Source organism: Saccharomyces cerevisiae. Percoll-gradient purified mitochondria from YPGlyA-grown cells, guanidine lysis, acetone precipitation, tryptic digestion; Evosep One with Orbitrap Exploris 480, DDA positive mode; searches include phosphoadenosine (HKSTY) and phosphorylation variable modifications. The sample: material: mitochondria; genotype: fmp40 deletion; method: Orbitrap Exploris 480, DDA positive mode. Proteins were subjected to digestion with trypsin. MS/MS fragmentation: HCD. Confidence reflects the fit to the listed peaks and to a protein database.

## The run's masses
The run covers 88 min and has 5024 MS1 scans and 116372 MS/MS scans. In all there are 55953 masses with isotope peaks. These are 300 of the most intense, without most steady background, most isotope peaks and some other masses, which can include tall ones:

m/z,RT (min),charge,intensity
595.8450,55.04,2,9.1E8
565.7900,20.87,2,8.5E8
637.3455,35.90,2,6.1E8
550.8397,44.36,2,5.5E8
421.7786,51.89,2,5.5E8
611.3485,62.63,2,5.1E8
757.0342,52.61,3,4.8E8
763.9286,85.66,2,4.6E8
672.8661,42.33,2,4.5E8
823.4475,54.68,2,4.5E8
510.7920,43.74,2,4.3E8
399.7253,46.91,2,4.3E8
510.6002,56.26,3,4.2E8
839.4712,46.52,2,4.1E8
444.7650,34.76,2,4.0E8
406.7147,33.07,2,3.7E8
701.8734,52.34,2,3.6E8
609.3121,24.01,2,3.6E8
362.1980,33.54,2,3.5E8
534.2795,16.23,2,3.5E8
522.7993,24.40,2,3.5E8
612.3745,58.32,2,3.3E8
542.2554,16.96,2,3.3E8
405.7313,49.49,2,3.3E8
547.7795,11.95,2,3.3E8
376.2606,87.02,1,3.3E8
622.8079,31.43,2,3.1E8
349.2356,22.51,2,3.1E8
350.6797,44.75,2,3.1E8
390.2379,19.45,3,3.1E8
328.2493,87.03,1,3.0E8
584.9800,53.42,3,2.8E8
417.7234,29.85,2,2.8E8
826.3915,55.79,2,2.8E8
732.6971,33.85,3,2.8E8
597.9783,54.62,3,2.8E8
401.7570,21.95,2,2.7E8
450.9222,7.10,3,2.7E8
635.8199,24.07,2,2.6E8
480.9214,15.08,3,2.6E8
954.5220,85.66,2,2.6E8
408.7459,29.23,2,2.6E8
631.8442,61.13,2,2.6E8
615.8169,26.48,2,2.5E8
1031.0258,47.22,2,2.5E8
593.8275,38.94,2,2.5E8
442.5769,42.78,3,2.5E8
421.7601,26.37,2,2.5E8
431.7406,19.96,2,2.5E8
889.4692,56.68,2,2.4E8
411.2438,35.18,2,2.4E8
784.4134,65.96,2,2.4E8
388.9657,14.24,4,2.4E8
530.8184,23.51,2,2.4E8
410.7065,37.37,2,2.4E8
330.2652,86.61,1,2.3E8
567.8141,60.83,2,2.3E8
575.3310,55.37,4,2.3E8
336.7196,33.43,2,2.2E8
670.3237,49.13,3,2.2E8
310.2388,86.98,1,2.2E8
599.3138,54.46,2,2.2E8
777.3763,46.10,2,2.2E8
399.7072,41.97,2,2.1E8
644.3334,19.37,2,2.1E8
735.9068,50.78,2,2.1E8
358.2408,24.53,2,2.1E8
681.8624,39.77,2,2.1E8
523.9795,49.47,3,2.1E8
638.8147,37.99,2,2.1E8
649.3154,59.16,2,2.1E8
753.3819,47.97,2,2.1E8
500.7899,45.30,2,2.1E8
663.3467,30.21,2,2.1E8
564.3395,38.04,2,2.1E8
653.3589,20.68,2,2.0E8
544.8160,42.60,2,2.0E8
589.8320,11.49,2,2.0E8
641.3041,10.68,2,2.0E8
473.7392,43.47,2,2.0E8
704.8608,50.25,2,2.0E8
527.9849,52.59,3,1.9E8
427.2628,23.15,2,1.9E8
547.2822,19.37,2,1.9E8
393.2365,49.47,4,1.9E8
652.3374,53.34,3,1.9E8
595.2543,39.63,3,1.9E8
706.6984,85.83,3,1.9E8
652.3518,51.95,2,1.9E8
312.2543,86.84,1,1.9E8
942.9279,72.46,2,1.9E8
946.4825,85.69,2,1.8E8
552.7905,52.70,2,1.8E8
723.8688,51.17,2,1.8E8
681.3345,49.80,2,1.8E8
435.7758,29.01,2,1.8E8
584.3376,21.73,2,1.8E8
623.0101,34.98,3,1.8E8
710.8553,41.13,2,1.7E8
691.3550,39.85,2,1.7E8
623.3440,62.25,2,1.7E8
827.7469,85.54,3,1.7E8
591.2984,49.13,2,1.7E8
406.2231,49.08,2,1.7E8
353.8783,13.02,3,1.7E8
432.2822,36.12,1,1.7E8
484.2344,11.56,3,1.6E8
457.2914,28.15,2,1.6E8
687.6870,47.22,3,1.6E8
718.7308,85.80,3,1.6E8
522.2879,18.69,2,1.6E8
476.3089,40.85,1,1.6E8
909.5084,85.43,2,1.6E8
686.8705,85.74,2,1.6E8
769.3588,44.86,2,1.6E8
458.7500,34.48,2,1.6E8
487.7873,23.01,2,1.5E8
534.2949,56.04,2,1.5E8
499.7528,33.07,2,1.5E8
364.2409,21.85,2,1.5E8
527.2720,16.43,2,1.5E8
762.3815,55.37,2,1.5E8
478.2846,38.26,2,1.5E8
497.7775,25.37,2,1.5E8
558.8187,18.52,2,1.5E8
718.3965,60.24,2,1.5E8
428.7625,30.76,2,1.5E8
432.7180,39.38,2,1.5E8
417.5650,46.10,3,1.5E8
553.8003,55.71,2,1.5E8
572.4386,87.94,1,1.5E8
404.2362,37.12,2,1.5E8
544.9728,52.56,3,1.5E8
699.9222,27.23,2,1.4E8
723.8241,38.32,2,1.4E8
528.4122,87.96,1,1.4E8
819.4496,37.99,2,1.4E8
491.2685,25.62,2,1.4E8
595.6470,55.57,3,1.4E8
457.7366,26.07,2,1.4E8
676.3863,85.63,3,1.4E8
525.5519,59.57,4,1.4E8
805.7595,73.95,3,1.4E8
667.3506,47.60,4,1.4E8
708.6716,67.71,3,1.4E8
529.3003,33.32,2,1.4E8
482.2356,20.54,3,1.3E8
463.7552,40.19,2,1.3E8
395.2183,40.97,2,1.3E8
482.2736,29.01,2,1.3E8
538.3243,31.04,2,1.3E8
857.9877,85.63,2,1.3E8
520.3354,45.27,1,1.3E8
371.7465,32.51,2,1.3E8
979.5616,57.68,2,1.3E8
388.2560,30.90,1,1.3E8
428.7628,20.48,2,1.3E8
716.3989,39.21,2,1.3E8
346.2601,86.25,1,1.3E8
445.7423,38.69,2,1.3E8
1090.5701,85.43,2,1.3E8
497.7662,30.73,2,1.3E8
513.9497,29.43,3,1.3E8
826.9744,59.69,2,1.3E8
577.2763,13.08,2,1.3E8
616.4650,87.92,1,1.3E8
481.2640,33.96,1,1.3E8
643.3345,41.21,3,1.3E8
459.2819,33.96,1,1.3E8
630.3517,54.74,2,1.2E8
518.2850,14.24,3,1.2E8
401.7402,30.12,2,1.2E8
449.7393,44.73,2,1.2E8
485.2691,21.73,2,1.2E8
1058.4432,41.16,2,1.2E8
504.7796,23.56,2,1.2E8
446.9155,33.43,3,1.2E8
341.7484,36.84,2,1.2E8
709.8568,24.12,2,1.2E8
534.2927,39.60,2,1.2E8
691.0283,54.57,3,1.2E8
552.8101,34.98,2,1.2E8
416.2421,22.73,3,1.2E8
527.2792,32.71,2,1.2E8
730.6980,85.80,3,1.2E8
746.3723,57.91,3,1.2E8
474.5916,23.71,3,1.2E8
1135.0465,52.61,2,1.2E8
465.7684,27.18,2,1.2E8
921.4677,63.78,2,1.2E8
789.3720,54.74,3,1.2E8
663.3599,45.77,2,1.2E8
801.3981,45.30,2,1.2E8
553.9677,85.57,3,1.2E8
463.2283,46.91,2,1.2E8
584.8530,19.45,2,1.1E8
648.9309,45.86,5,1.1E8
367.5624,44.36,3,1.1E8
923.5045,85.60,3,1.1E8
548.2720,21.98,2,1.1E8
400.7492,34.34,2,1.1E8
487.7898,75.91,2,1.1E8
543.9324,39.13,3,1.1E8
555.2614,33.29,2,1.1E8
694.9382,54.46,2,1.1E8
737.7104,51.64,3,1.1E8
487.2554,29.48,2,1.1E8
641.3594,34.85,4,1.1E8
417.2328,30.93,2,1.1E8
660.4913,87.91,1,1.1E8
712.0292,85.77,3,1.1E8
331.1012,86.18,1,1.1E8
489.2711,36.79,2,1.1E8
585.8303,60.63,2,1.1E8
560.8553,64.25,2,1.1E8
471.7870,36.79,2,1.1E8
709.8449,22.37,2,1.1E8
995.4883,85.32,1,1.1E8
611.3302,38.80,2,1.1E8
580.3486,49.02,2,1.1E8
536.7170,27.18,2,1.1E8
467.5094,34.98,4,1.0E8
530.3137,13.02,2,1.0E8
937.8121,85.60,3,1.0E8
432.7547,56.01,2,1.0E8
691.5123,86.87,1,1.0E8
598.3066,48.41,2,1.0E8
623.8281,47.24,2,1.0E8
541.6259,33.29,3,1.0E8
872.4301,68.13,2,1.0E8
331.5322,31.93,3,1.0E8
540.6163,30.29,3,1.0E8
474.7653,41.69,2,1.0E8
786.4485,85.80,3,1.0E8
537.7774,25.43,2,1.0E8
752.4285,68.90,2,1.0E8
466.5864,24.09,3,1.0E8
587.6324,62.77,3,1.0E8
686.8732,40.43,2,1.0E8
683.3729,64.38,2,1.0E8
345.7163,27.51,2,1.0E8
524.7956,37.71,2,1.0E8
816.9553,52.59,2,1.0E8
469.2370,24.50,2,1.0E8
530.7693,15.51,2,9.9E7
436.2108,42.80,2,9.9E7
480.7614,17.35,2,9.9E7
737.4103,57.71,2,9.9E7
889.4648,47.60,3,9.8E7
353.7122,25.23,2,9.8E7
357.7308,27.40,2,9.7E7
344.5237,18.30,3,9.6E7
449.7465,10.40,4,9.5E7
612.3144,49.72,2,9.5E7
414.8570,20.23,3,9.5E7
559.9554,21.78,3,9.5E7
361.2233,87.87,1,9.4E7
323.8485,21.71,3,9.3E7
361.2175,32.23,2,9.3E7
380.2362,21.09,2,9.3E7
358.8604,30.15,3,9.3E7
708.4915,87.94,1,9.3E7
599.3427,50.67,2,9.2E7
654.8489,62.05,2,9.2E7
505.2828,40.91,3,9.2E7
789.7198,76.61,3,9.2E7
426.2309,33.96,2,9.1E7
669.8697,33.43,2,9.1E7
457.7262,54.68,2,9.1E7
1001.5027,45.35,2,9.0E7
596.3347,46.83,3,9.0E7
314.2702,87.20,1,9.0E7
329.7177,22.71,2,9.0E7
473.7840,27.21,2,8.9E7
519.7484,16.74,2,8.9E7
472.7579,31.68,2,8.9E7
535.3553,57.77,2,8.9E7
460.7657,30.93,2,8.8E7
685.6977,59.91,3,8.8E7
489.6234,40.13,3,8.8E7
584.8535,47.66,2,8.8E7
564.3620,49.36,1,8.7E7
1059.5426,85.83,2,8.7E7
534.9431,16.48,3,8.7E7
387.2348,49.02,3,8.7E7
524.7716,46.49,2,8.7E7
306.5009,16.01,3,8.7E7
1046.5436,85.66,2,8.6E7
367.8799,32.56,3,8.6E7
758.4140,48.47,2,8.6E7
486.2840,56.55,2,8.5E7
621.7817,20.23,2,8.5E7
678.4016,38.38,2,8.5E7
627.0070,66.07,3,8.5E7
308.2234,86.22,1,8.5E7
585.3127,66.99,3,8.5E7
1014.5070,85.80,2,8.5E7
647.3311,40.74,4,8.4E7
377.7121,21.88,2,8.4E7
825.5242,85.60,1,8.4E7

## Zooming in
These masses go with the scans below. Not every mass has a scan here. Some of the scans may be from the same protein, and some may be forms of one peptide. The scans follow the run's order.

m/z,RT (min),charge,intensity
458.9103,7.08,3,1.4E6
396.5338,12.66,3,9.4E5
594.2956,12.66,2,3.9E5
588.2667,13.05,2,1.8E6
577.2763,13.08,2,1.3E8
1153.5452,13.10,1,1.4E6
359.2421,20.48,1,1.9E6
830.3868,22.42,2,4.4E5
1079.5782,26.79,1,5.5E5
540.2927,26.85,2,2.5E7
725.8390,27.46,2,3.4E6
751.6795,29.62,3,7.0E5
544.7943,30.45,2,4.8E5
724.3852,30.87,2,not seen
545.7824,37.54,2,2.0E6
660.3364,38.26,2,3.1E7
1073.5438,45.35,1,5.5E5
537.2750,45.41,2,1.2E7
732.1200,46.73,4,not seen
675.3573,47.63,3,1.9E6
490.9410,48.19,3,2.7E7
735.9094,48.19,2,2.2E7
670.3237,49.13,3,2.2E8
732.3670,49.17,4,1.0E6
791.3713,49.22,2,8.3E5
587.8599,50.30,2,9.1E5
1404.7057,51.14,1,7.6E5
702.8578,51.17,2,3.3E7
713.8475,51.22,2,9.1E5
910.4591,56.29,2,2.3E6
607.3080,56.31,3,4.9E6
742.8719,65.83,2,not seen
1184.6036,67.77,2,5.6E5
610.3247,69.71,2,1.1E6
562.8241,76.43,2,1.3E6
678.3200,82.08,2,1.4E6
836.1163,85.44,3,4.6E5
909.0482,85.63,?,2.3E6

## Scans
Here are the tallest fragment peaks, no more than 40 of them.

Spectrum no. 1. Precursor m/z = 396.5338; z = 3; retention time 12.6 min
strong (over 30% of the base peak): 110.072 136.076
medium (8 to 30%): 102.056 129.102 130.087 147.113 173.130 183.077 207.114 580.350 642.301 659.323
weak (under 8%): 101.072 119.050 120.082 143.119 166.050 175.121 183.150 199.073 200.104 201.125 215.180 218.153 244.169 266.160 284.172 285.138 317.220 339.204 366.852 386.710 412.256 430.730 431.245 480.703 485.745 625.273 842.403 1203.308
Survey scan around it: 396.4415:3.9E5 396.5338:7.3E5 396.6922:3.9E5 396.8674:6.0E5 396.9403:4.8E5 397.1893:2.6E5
Hits:
- AQESLNNFHK, probability 0.99
Marked peaks: 101.072 Q immonium, 102.056 E immonium, 110.072 H immonium, 120.082 F immonium, 129.102 y1-H2O, 130.087 y1-NH3, 147.113 y1, 183.077 b2-NH3, 200.104 b2, 266.160 y2-H2O, 284.172 y2, 386.710 y6++, 431.245 y3, 485.745 y8-H2O++, 642.301 y5-NH3, 659.323 y5, 842.403 y7-NH3

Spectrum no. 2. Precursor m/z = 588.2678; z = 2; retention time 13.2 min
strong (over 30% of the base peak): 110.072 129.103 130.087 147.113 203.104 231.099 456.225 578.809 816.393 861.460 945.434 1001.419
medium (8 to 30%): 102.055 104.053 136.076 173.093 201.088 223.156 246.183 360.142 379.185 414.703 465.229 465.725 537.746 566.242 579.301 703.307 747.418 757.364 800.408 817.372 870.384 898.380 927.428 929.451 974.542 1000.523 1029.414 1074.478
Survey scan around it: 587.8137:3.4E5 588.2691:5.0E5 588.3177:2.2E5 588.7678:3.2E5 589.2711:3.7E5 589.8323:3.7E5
Hits: unassigned

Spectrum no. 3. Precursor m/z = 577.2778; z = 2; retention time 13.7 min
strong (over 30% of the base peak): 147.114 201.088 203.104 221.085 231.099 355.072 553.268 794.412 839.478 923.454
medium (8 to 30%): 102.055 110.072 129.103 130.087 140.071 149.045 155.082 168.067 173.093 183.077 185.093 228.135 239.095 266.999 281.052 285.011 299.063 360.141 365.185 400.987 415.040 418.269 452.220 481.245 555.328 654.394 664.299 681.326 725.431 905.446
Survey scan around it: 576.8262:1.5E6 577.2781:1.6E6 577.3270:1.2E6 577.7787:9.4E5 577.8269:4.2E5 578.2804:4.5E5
Hits:
- TEELQTSSMK, probability 0.99
Marked peaks: 102.055 E immonium, 129.103 y1-H2O, 130.087 y1-NH3, 147.114 y1, 203.104 a2, 231.099 b2, 360.141 b3, 365.185 y3, 452.220 y4, 553.268 y5, 664.299 y6-NH3, 681.326 y6, 794.412 y7, 905.446 y8-H2O, 923.454 y8

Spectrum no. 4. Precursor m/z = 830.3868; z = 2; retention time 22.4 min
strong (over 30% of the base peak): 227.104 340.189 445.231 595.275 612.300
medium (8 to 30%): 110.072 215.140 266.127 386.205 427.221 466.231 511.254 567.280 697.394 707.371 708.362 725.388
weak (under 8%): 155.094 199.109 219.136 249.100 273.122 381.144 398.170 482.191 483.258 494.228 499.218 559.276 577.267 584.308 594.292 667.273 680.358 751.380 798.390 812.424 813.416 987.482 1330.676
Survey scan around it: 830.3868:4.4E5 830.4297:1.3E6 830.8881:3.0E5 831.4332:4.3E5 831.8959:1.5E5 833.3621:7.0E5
Hits:
- HQETLAAIESM[+15.9949]DNGK, probability 0.60
Marked peaks: 110.072 H immonium, 249.100 b2-NH3, 266.127 b2, 667.273 y6, 751.380 b7, 798.390 p-CH4SO++

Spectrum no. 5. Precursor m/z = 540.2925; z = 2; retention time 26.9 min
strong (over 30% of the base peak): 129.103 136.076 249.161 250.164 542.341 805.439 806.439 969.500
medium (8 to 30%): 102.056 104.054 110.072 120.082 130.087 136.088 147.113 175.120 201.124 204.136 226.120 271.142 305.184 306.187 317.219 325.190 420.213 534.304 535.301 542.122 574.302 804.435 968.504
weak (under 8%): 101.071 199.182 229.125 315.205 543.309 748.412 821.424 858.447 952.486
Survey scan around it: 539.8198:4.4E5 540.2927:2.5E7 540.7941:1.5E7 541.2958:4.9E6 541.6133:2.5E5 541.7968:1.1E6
Hits:
- IYGNVIDTGK, probability 0.90
Marked peaks: 129.103 y1-H2O, 130.087 y1-NH3, 136.076 Y immonium, 147.113 y1, 204.136 y2, 249.161 a2, 271.142 internal GNV, 305.184 y3, 306.187 a3, 420.213 y4, 858.447 b8-H2O

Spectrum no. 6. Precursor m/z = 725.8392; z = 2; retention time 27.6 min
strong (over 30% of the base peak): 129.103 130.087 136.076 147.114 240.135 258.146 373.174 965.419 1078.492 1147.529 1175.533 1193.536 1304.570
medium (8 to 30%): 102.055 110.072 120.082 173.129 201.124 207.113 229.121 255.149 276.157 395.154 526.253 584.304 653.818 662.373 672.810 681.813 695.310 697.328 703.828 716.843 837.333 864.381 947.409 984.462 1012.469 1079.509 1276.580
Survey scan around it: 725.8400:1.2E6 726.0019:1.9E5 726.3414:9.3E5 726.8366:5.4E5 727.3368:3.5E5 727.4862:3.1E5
Hits:
- [+42.0106]-SKNQSVSASEDEK, probability 0.60
Marked peaks: 102.055 a1, 129.103 y1-H2O, 130.087 y1-NH3, 147.114 y1, 240.135 b2-H2O, 258.146 b2, 276.157 y2, 373.174 y3-H2O, 716.843 p-H2O++, 1147.529 a11, 1175.533 b11, 1193.536 y11, 1276.580 a12, 1304.570 b12

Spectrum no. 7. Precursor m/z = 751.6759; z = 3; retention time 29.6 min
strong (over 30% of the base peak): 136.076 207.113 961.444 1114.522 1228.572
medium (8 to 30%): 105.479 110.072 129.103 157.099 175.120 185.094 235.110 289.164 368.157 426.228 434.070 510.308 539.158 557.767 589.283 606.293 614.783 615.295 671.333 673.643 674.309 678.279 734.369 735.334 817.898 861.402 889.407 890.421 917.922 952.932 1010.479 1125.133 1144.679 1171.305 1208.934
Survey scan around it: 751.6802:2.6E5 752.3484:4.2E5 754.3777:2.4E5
Hits:
- AYPSNSEYINPQHYYHNR, probability 0.99
Marked peaks: 110.072 H immonium, 136.076 Y immonium, 157.099 internal PS-CO, 175.120 y1, 185.094 internal PS, 207.113 a2, 235.110 b2, 289.164 y2, 368.157 y5-NH3++, 426.228 y3, 557.767 y8++, 589.283 y4, 614.783 y9++, 671.333 y10++, 673.643 y16+++, 678.279 internal PSNSEY, 735.334 y5-NH3, 889.407 y6, 917.922 y14++, 952.932 y15-NH3++, 961.444 y15++, 1114.522 y8, 1228.572 y9

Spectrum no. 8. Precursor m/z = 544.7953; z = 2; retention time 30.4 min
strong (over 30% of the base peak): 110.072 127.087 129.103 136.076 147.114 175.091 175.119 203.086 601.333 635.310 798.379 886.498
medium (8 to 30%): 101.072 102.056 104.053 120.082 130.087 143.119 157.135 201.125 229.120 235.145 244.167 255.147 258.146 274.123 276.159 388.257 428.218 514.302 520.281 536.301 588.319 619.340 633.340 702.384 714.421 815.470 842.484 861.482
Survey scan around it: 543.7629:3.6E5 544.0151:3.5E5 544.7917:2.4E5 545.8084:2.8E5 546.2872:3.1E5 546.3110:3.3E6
Hits:
- AMALDAQLQK, probability 0.99
Marked peaks: 101.072 Q immonium, 104.053 M immonium, 129.103 y1-H2O, 130.087 y1-NH3, 147.114 y1, 175.091 a2, 203.086 b2, 258.146 y2-NH3, 274.123 b3, 388.257 y3, 428.218 internal LDAQ, 702.384 y6, 815.470 y7, 886.498 y8

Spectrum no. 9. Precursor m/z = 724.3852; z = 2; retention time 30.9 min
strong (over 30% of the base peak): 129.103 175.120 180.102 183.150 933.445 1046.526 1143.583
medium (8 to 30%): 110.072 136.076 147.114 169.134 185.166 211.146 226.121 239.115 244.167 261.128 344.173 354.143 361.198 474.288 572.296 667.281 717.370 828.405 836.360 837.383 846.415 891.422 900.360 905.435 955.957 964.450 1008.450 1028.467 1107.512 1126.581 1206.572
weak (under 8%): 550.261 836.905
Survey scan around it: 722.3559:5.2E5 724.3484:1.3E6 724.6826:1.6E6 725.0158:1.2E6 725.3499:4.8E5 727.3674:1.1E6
Hits:
- KLVVTDDGTAWSR, probability 0.90
Marked peaks: 175.120 y1, 1008.450 y9, 1107.512 y10, 1206.572 y11

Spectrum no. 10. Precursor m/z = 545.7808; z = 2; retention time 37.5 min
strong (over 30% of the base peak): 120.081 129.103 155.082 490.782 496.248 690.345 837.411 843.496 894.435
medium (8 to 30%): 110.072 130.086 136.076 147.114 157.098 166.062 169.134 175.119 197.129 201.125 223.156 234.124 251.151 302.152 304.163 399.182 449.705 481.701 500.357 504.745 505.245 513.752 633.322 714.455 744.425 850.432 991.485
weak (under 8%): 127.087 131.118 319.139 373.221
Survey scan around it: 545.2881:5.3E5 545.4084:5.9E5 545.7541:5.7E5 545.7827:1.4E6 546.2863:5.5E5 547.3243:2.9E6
Hits:
- VPGFGSIEER, probability 0.99
Marked peaks: 120.081 F immonium, 127.087 internal PG-CO, 155.082 internal PG, 169.134 a2, 175.119 y1, 197.129 b2, 201.125 internal SI, 302.152 internal PGF, 304.163 y2, 496.248 y9++, 633.322 y5, 690.345 y6, 837.411 y7, 894.435 y8, 991.485 y9

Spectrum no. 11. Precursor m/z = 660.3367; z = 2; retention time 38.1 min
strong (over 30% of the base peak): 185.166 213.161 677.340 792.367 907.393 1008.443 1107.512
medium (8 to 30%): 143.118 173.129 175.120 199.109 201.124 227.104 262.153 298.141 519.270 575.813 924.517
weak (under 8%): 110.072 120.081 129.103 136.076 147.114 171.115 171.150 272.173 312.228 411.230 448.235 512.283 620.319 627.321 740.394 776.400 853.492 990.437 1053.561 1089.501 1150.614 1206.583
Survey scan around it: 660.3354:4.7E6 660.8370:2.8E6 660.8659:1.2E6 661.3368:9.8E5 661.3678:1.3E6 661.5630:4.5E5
Relative to scan 9, this peptide measures about 128.10 Da lighter. Shared peaks include scan 9's y1, y9, y10 and y11.
Hits:
- LVVTDDGTAWSR, probability 0.99
Marked peaks: 173.129 internal VT-CO, 175.120 y1, 185.166 a2, 201.124 internal VT, 213.161 b2, 262.153 y2, 312.228 b3, 448.235 y3, 519.270 y4, 620.319 y5, 677.340 y6, 792.367 y7, 907.393 y8, 990.437 y9-H2O, 1008.443 y9, 1089.501 y10-H2O, 1107.512 y10, 1206.583 y11

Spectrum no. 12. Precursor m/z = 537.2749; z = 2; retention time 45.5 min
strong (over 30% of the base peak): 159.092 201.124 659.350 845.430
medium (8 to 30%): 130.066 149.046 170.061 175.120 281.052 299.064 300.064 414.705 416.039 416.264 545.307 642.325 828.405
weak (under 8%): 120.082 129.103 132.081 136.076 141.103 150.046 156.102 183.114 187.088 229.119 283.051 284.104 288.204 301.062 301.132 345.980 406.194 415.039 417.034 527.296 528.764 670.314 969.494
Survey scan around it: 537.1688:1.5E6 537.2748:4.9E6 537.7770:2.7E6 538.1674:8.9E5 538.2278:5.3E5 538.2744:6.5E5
Hits:
- DIWNEQIR, probability 0.99
Marked peaks: 159.092 W immonium, 175.120 y1, 201.124 a2, 229.119 b2, 288.204 y2, 301.132 internal WN, 414.705 y6-NH3++, 416.264 y3, 527.296 y4-H2O, 528.764 p-NH3++, 545.307 y4, 642.325 y5-NH3, 659.350 y5, 828.405 y6-NH3, 845.430 y6

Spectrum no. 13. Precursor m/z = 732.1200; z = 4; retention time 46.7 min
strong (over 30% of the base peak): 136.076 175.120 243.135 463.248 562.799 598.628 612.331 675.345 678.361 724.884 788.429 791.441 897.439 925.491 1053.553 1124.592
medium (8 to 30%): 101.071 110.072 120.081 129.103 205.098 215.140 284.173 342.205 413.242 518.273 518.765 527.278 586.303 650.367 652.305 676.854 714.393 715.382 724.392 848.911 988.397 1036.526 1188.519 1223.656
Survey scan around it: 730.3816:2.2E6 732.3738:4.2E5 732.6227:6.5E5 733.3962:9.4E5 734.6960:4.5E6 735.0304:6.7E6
Hits:
- LTNGNVVSAYIPGEGHDAQEHSIVYVR, probability 0.60
Marked peaks: 101.071 Q immonium, 110.072 H immonium, 136.076 Y immonium, 175.120 y1, 215.140 b2, 598.628 y16+++, 848.911 y15++, 897.439 y16++

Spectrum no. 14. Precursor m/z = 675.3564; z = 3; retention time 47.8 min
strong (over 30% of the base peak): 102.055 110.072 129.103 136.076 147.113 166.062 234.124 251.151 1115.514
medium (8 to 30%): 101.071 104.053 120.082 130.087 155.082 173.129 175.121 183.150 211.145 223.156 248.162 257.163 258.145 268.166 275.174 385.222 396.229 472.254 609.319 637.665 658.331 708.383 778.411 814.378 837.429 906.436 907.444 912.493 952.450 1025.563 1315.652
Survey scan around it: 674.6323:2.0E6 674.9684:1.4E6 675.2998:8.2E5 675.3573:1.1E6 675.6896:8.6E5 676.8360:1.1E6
Hits:
- LPGLQTVSIYDEVHSHTK, probability 0.99
Marked peaks: 101.071 Q immonium, 102.055 E immonium, 110.072 H immonium, 129.103 y1-H2O, 130.087 y1-NH3, 136.076 Y immonium, 147.113 y1, 155.082 internal PG, 183.150 a2, 211.145 b2, 248.162 y2, 268.166 b3, 385.222 y3, 396.229 internal PGLQ, 472.254 y4, 609.319 y5, 637.665 y17+++, 658.331 y11++, 708.383 y6, 837.429 y7, 952.450 y8, 1115.514 y9, 1315.652 y11

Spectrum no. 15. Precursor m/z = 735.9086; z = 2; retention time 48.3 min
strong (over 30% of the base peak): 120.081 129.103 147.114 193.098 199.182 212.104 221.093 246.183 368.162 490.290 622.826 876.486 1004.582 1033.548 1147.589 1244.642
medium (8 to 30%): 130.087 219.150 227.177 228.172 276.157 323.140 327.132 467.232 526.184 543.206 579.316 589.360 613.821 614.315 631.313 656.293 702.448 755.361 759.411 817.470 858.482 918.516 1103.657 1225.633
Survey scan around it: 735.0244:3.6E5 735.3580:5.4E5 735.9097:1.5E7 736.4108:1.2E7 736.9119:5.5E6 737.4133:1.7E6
Hits:
- GYFVKPTVFADVK, probability 0.98
Marked peaks: 120.081 F immonium, 129.103 y1-H2O, 130.087 y1-NH3, 147.114 y1, 193.098 a2, 221.093 b2, 228.172 y2-H2O, 246.183 y2, 368.162 b3, 467.232 b4, 579.316 y5, 631.313 internal PTVFAD, 858.482 y8-H2O, 876.486 y8, 1004.582 y9, 1103.657 y10, 1225.633 b11
Likely also present: IIPNDTDIVTLEK, charge 2, m/z 735.91; its peaks: 227.177 b2, 276.157 y2, 490.290 y4, 589.360 y5, 702.448 y6, 817.470 y7, 918.516 y8, 1033.548 y9, 1147.589 y10, 1244.642 y11

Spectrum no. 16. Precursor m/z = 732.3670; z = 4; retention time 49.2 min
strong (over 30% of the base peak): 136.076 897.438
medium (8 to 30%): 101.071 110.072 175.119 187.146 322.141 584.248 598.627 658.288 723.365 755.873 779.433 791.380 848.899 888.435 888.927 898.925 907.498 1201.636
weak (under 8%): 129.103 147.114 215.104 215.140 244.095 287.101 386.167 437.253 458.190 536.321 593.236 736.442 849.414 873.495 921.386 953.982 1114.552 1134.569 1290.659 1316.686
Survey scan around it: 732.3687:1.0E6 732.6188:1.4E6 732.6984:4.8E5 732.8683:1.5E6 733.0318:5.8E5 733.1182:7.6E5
Hits:
- LTN[+0.9840]GNVVSAYIPGEGHDAQEHSIVYVR, probability 0.75
- LTNGN[+0.9840]VVSAYIPGEGHDAQEHSIVYVR, probability 0.15
The fragments leave the site open.
Marked peaks under the best match: 101.071 Q immonium, 110.072 H immonium, 136.076 Y immonium, 175.119 y1, 187.146 a2, 215.140 b2, 244.095 internal GEG, 287.101 internal N[+0.9840]GN, 322.141 internal SAY, 386.167 internal N[+0.9840]GNV, 437.253 y3, 536.321 y4, 593.236 internal PGEGHD, 598.627 y16+++, 736.442 y6, 755.873 y13++, 848.899 y15++, 873.495 y7, 888.435 y16-H2O++, 888.927 y16-NH3++, 897.438 y16++, 898.925 b18++, 953.982 y17++, 1114.552 y20++, 1201.636 y10, 1316.686 y11

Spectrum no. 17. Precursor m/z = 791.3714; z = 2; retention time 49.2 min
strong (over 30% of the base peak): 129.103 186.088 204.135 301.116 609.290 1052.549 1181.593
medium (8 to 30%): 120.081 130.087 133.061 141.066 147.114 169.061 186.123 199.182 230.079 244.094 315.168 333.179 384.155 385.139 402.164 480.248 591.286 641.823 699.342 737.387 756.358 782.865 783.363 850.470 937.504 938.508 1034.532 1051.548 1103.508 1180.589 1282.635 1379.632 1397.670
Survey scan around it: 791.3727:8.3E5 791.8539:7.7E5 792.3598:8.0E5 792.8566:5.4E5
Hits:
- ANDTENSIKEFEGK, probability 0.45
- ANDTENSLKEFEGK, probability 0.45
The sequence fits with Ile and with Leu.
Marked peaks under the best match: 120.081 F immonium, 129.103 y1-H2O, 130.087 y1-NH3, 147.114 y1, 169.061 b2-NH3, 186.088 b2, 186.123 y2-H2O, 204.135 y2, 230.079 internal ND, 244.094 internal EN, 301.116 b3, 315.168 y3-H2O, 333.179 y3, 384.155 b4-H2O, 385.139 b4-NH3, 402.164 b4, 480.248 y4, 591.286 y5-H2O, 609.290 y5, 737.387 y6, 782.865 p-NH3++, 783.363 p-NH3++ 13C, 850.470 y7, 937.504 y8, 1051.548 y9, 1180.589 y10, 1379.632 y12-NH3

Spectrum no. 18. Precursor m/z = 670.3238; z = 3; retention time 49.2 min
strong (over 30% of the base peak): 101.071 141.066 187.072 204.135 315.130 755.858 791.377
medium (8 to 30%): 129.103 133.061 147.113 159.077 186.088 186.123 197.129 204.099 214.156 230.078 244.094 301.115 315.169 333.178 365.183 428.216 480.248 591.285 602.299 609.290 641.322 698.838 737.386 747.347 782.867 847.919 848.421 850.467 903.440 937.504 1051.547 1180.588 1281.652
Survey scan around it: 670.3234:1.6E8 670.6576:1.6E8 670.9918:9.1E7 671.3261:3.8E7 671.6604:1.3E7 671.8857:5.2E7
Hits:
- ADQLANDTENSLKEFEGK, probability 0.80
- ADQLANDTENSIKEFEGK, probability 0.15
The sequence fits with Ile and with Leu.
Marked peaks under the best match: 101.071 Q immonium, 129.103 y1-H2O, 147.113 y1, 159.077 a2, 186.088 internal AN, 186.123 y2-H2O, 187.072 b2, 204.135 y2, 230.078 internal ND, 244.094 internal DQ, 301.115 internal AND, 315.130 b3, 315.169 y3-H2O, 333.178 y3, 428.216 b4, 480.248 y4, 591.285 y5-H2O, 609.290 y5, 641.322 y11++, 698.838 y12++, 737.386 y6, 747.347 y13-NH3++, 755.858 y13++, 782.867 y14-NH3++, 791.377 y14++, 847.919 y15++, 848.421 y15++ 13C, 850.467 y7, 903.440 y16-NH3++, 937.504 y8, 1051.547 y9, 1180.588 y10

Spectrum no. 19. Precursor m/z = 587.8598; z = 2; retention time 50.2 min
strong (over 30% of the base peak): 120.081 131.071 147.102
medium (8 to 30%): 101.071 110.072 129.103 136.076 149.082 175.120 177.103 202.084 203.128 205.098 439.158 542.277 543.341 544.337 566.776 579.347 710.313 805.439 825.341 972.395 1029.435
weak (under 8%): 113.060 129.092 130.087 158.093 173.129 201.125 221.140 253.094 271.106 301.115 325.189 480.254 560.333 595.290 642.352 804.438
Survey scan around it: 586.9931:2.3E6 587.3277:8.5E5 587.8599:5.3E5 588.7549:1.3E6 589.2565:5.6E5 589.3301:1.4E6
Hits: no reliable match

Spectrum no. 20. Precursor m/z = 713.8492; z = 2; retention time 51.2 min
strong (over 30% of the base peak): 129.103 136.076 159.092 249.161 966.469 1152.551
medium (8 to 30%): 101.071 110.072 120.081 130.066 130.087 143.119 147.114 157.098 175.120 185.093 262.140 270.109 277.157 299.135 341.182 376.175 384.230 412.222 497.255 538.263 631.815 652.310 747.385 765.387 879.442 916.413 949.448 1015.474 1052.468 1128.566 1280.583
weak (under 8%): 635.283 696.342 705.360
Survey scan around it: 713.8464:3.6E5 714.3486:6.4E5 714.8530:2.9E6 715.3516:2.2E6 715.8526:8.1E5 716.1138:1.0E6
Hits:
- SPNIVFADADLDK + a sodium ion in place of a proton (+21.982 Da) (site open), probability 0.90
Marked peaks: 120.081 F immonium, 129.103 y1-H2O, 130.087 y1-NH3, 147.114 y1, 157.098 a2, 185.093 b2, 262.140 y2, 299.135 b3, 412.222 b4, 916.413 y8, 1015.474 y9, 1052.468 b10, 1128.566 y10, 1280.583 b12

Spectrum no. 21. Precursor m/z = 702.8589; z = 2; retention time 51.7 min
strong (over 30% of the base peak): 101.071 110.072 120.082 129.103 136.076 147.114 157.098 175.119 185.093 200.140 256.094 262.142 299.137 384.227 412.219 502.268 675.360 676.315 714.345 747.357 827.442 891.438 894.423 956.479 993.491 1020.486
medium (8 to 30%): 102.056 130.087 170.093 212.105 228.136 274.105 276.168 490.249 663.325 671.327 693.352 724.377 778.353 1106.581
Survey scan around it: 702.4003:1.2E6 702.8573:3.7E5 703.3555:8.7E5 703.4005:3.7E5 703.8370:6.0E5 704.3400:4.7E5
Relative to scan 20, this peptide measures about 21.98 Da lighter. The peaks in common include that scan's b2, b3, b4, y1 and y2. Moved by the same mass: scan 20's y8 to 894.423, y9 to 993.491, y10 to 1106.581.
Hits:
- SPNIVFADADLDK, probability 0.99
Marked peaks: 120.082 F immonium, 129.103 y1-H2O, 130.087 y1-NH3, 147.114 y1, 157.098 a2, 185.093 b2, 262.142 y2, 299.137 b3, 384.227 a4, 412.219 b4, 490.249 y4, 676.315 y6, 747.357 y7, 894.423 y8, 993.491 y9, 1106.581 y10

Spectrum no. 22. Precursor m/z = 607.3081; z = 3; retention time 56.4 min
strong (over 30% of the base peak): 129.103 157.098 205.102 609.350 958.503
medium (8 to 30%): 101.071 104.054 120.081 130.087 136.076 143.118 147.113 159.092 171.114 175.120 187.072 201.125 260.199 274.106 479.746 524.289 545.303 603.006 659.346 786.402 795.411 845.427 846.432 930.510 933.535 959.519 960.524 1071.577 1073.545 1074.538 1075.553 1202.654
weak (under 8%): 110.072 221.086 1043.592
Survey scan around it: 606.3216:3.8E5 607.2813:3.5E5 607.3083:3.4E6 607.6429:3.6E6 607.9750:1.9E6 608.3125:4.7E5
Against scan 12, the neutral mass is about 746.37 Da heavier. The peaks in common include scan 12's y1, y4, y5 and y6.
Hits:
- TMGESIKDIWNEQIR, probability 0.90
Marked peaks: 101.071 Q immonium, 104.054 M immonium, 159.092 W immonium, 175.120 y1, 205.102 a2, 274.106 internal GES, 545.303 y4, 659.346 y5, 845.427 y6, 846.432 y6 13C, 958.503 y7, 1073.545 y8

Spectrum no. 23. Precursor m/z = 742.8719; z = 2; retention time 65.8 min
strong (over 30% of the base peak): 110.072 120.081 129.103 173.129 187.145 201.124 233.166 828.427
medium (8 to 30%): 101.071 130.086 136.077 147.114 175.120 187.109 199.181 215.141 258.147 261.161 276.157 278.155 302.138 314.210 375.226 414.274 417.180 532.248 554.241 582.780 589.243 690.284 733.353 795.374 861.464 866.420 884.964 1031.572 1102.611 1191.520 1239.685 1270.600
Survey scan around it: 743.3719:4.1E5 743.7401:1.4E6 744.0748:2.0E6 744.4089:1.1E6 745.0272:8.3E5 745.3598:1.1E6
Hits:
- TLEDASQFADFIK, probability 0.60
Marked peaks: 101.071 Q immonium, 120.081 F immonium, 129.103 y1-H2O, 130.086 y1-NH3, 147.114 y1, 187.145 a2, 215.141 b2, 1270.600 y11

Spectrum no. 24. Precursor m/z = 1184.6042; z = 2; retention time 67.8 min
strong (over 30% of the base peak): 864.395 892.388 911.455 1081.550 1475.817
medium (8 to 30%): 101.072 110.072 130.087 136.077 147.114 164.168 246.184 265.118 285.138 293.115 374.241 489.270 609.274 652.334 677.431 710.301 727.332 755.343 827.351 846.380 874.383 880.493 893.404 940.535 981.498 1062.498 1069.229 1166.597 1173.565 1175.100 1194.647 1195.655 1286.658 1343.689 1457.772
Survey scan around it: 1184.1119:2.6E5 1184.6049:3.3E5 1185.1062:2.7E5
Hits: unidentified

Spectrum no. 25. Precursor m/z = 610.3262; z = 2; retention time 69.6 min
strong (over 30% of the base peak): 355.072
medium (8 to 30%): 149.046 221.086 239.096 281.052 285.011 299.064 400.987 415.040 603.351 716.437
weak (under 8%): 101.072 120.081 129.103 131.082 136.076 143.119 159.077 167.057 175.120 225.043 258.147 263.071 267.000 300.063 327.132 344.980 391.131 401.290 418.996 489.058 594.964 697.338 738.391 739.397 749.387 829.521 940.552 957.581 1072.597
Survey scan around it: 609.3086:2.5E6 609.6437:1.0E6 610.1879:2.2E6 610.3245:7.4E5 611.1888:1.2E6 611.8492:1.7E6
Hits:
- M[+15.9949]DQLLSDLLR, probability 0.99
Marked peaks: 101.072 Q immonium, 175.120 y1, 263.071 b2, 327.132 b3-CH4SO, 391.131 b3, 401.290 y3, 603.351 y5, 716.437 y6, 829.521 y7, 940.552 y8-NH3, 957.581 y8

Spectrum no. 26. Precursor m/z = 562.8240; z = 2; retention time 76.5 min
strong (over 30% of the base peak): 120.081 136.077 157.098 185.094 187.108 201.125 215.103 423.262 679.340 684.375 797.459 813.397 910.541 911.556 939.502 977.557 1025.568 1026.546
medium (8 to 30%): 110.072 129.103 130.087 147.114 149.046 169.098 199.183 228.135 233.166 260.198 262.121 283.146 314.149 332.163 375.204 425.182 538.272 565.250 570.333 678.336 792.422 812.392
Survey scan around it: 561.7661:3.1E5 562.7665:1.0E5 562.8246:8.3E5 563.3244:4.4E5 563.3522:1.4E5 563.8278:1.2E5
Hits:
- VDILNFYLK, probability 0.99
Marked peaks: 120.081 F immonium, 129.103 y1-H2O, 130.087 y1-NH3, 136.077 Y immonium, 147.114 y1, 187.108 a2, 215.103 b2, 228.135 internal LN, 260.198 y2, 262.121 internal NF, 375.204 internal LNF, 423.262 y3, 425.182 internal NFY, 538.272 internal LNFY, 570.333 y4, 684.375 y5, 797.459 y6, 910.541 y7, 1025.568 y8

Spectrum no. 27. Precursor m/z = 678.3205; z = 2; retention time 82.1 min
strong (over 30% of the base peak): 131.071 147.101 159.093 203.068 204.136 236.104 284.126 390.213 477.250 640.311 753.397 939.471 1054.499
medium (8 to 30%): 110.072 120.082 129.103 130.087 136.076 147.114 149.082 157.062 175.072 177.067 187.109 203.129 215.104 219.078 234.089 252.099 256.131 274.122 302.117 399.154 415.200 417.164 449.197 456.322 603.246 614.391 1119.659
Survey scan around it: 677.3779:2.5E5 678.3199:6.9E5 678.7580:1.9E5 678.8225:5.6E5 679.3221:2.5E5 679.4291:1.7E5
Hits:
- N[+0.9840]SVDWIYSWGK, probability 0.98
Marked peaks: 129.103 y1-H2O, 130.087 y1-NH3, 136.076 Y immonium, 147.114 y1, 159.093 W immonium, 175.072 a2, 187.109 y2-NH3, 203.068 b2, 204.136 y2, 215.104 internal VD, 274.122 internal SW, 284.126 b3-H2O, 302.117 internal DW, 390.213 y3, 399.154 b4-H2O, 415.200 internal DWI, 417.164 b4, 477.250 y4, 603.246 b5, 640.311 y5, 753.397 y6, 939.471 y7, 1054.499 y8

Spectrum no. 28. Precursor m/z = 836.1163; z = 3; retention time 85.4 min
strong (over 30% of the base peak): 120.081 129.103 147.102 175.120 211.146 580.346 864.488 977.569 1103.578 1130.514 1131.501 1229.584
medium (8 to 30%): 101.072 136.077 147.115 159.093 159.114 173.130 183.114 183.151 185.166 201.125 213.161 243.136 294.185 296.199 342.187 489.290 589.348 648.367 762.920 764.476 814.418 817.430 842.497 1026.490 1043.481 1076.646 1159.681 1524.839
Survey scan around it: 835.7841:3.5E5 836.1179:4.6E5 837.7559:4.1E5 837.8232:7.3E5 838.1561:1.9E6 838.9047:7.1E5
Hits:
- GLEKPEPIIVTVVSNDESYLFR with an M+1 precursor, probability 0.90
Marked peaks: 120.081 F immonium, 136.077 Y immonium, 173.130 internal VT-CO, 175.120 y1, 183.114 internal VT-H2O, 183.151 internal PI-CO, 185.166 internal IV-CO, 201.125 internal VT, 211.146 internal PI, 213.161 internal IV, 243.136 internal LE, 489.290 b9++, 580.346 b11-H2O++, 589.348 b11++, 814.418 y6, 864.488 b8, 977.569 b9, 1043.481 y8, 1076.646 b10, 1103.578 y19++, 1130.514 y9, 1159.681 b11-H2O, 1229.584 y10

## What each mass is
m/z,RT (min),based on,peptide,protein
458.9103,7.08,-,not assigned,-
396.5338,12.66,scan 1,AQESLNNFHK,PKP2
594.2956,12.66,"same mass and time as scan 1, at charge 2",AQESLNNFHK,PKP2
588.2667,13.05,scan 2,not assigned,-
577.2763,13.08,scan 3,TEELQTSSMK,SSC1
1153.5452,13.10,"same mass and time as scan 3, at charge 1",TEELQTSSMK,SSC1
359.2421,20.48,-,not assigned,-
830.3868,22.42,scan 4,HQETLAAIESM[+15.9949]DNGK (uncertain),"ALD5, if the peptide is right"
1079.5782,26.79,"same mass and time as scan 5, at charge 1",IYGNVIDTGK,ALD5
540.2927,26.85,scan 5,IYGNVIDTGK,ALD5
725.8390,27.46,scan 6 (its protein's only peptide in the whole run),[+42.0106]-SKNQSVSASEDEK (uncertain),"SET2, if the peptide is right (rests on one peptide)"
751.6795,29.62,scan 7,AYPSNSEYINPQHYYHNR,PKP2
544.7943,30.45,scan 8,AMALDAQLQK,TGL2
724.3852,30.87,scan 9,KLVVTDDGTAWSR,MIC12
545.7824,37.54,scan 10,VPGFGSIEER,TGL2
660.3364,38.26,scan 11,LVVTDDGTAWSR,MIC12
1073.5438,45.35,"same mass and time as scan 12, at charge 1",DIWNEQIR,MIC12
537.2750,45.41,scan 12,DIWNEQIR,MIC12
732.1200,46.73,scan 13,LTNGNVVSAYIPGEGHDAQEHSIVYVR (uncertain),"MRPS12, if the peptide is right"
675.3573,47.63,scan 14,LPGLQTVSIYDEVHSHTK,PKP2
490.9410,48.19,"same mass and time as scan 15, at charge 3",GYFVKPTVFADVK,ALD5
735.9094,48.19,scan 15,GYFVKPTVFADVK,ALD5
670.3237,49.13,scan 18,ADQLANDTENSLKEFEGK (I or L uncertain),SSC1 (or a close relative)
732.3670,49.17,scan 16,LTN[+0.9840]GNVVSAYIPGEGHDAQEHSIVYVR (site uncertain),MRPS12
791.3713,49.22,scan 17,ANDTENSIKEFEGK (I or L uncertain),SSC1 (or a close relative)
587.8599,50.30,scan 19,not assigned,-
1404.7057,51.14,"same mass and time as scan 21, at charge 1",SPNIVFADADLDK,ALD5
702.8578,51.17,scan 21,SPNIVFADADLDK,ALD5
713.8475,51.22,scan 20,"SPNIVFADADLDK and a sodium ion in place of a proton (+21.982 Da), position not fixed by the fragments",ALD5
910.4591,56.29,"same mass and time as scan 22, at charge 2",TMGESIKDIWNEQIR,MIC12
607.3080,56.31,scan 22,TMGESIKDIWNEQIR,MIC12
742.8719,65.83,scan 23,TLEDASQFADFIK (uncertain),"PKP2, if the peptide is right"
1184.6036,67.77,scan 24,not assigned,-
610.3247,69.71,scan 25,M[+15.9949]DQLLSDLLR,PKP2
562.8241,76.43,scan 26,VDILNFYLK,TGL2
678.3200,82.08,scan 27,N[+0.9840]SVDWIYSWGK,MIC12
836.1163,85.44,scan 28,GLEKPEPIIVTVVSNDESYLFR with an M+1 precursor,PKP2
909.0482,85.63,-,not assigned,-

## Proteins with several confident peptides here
- Scans 1, 7, 14, 25 and 28: 5 peptides of [Pyruvate dehydrogenase (acetyl-transferring)] kinase 2, mitochondrial (PKP2, P53170). These scans cover residues 48-65, 201-210, 317-338 and 363-390 of its 491 residues. Scan 23 may belong here too.
- Scans 3, 17 and 18: 3 peptides of Import motor subunit, mitochondrial (SSC1, P0CS90). These scans cover residues 562-579 and 617-626 of its 654 residues. 2 of the peptides could also come from a close relative.
- Scans 5, 15, 20 and 21: 3 peptides of Aldehyde dehydrogenase 5, mitochondrial (ALD5, P40047). These scans cover residues 160-169, 293-305 and 398-410 of its 520 residues. Scan 4 may belong here too.
- Scans 8, 10 and 26: 3 peptides of Triacylglycerol lipase 2 (TGL2, P54857). These scans cover residues 105-124 and 308-316 of its 326 residues.
- Scans 9, 11, 12, 22 and 27: 5 peptides of MICOS complex subunit MIC12 (MIC12, P38341). These scans cover residues 67-105 of its 106 residues.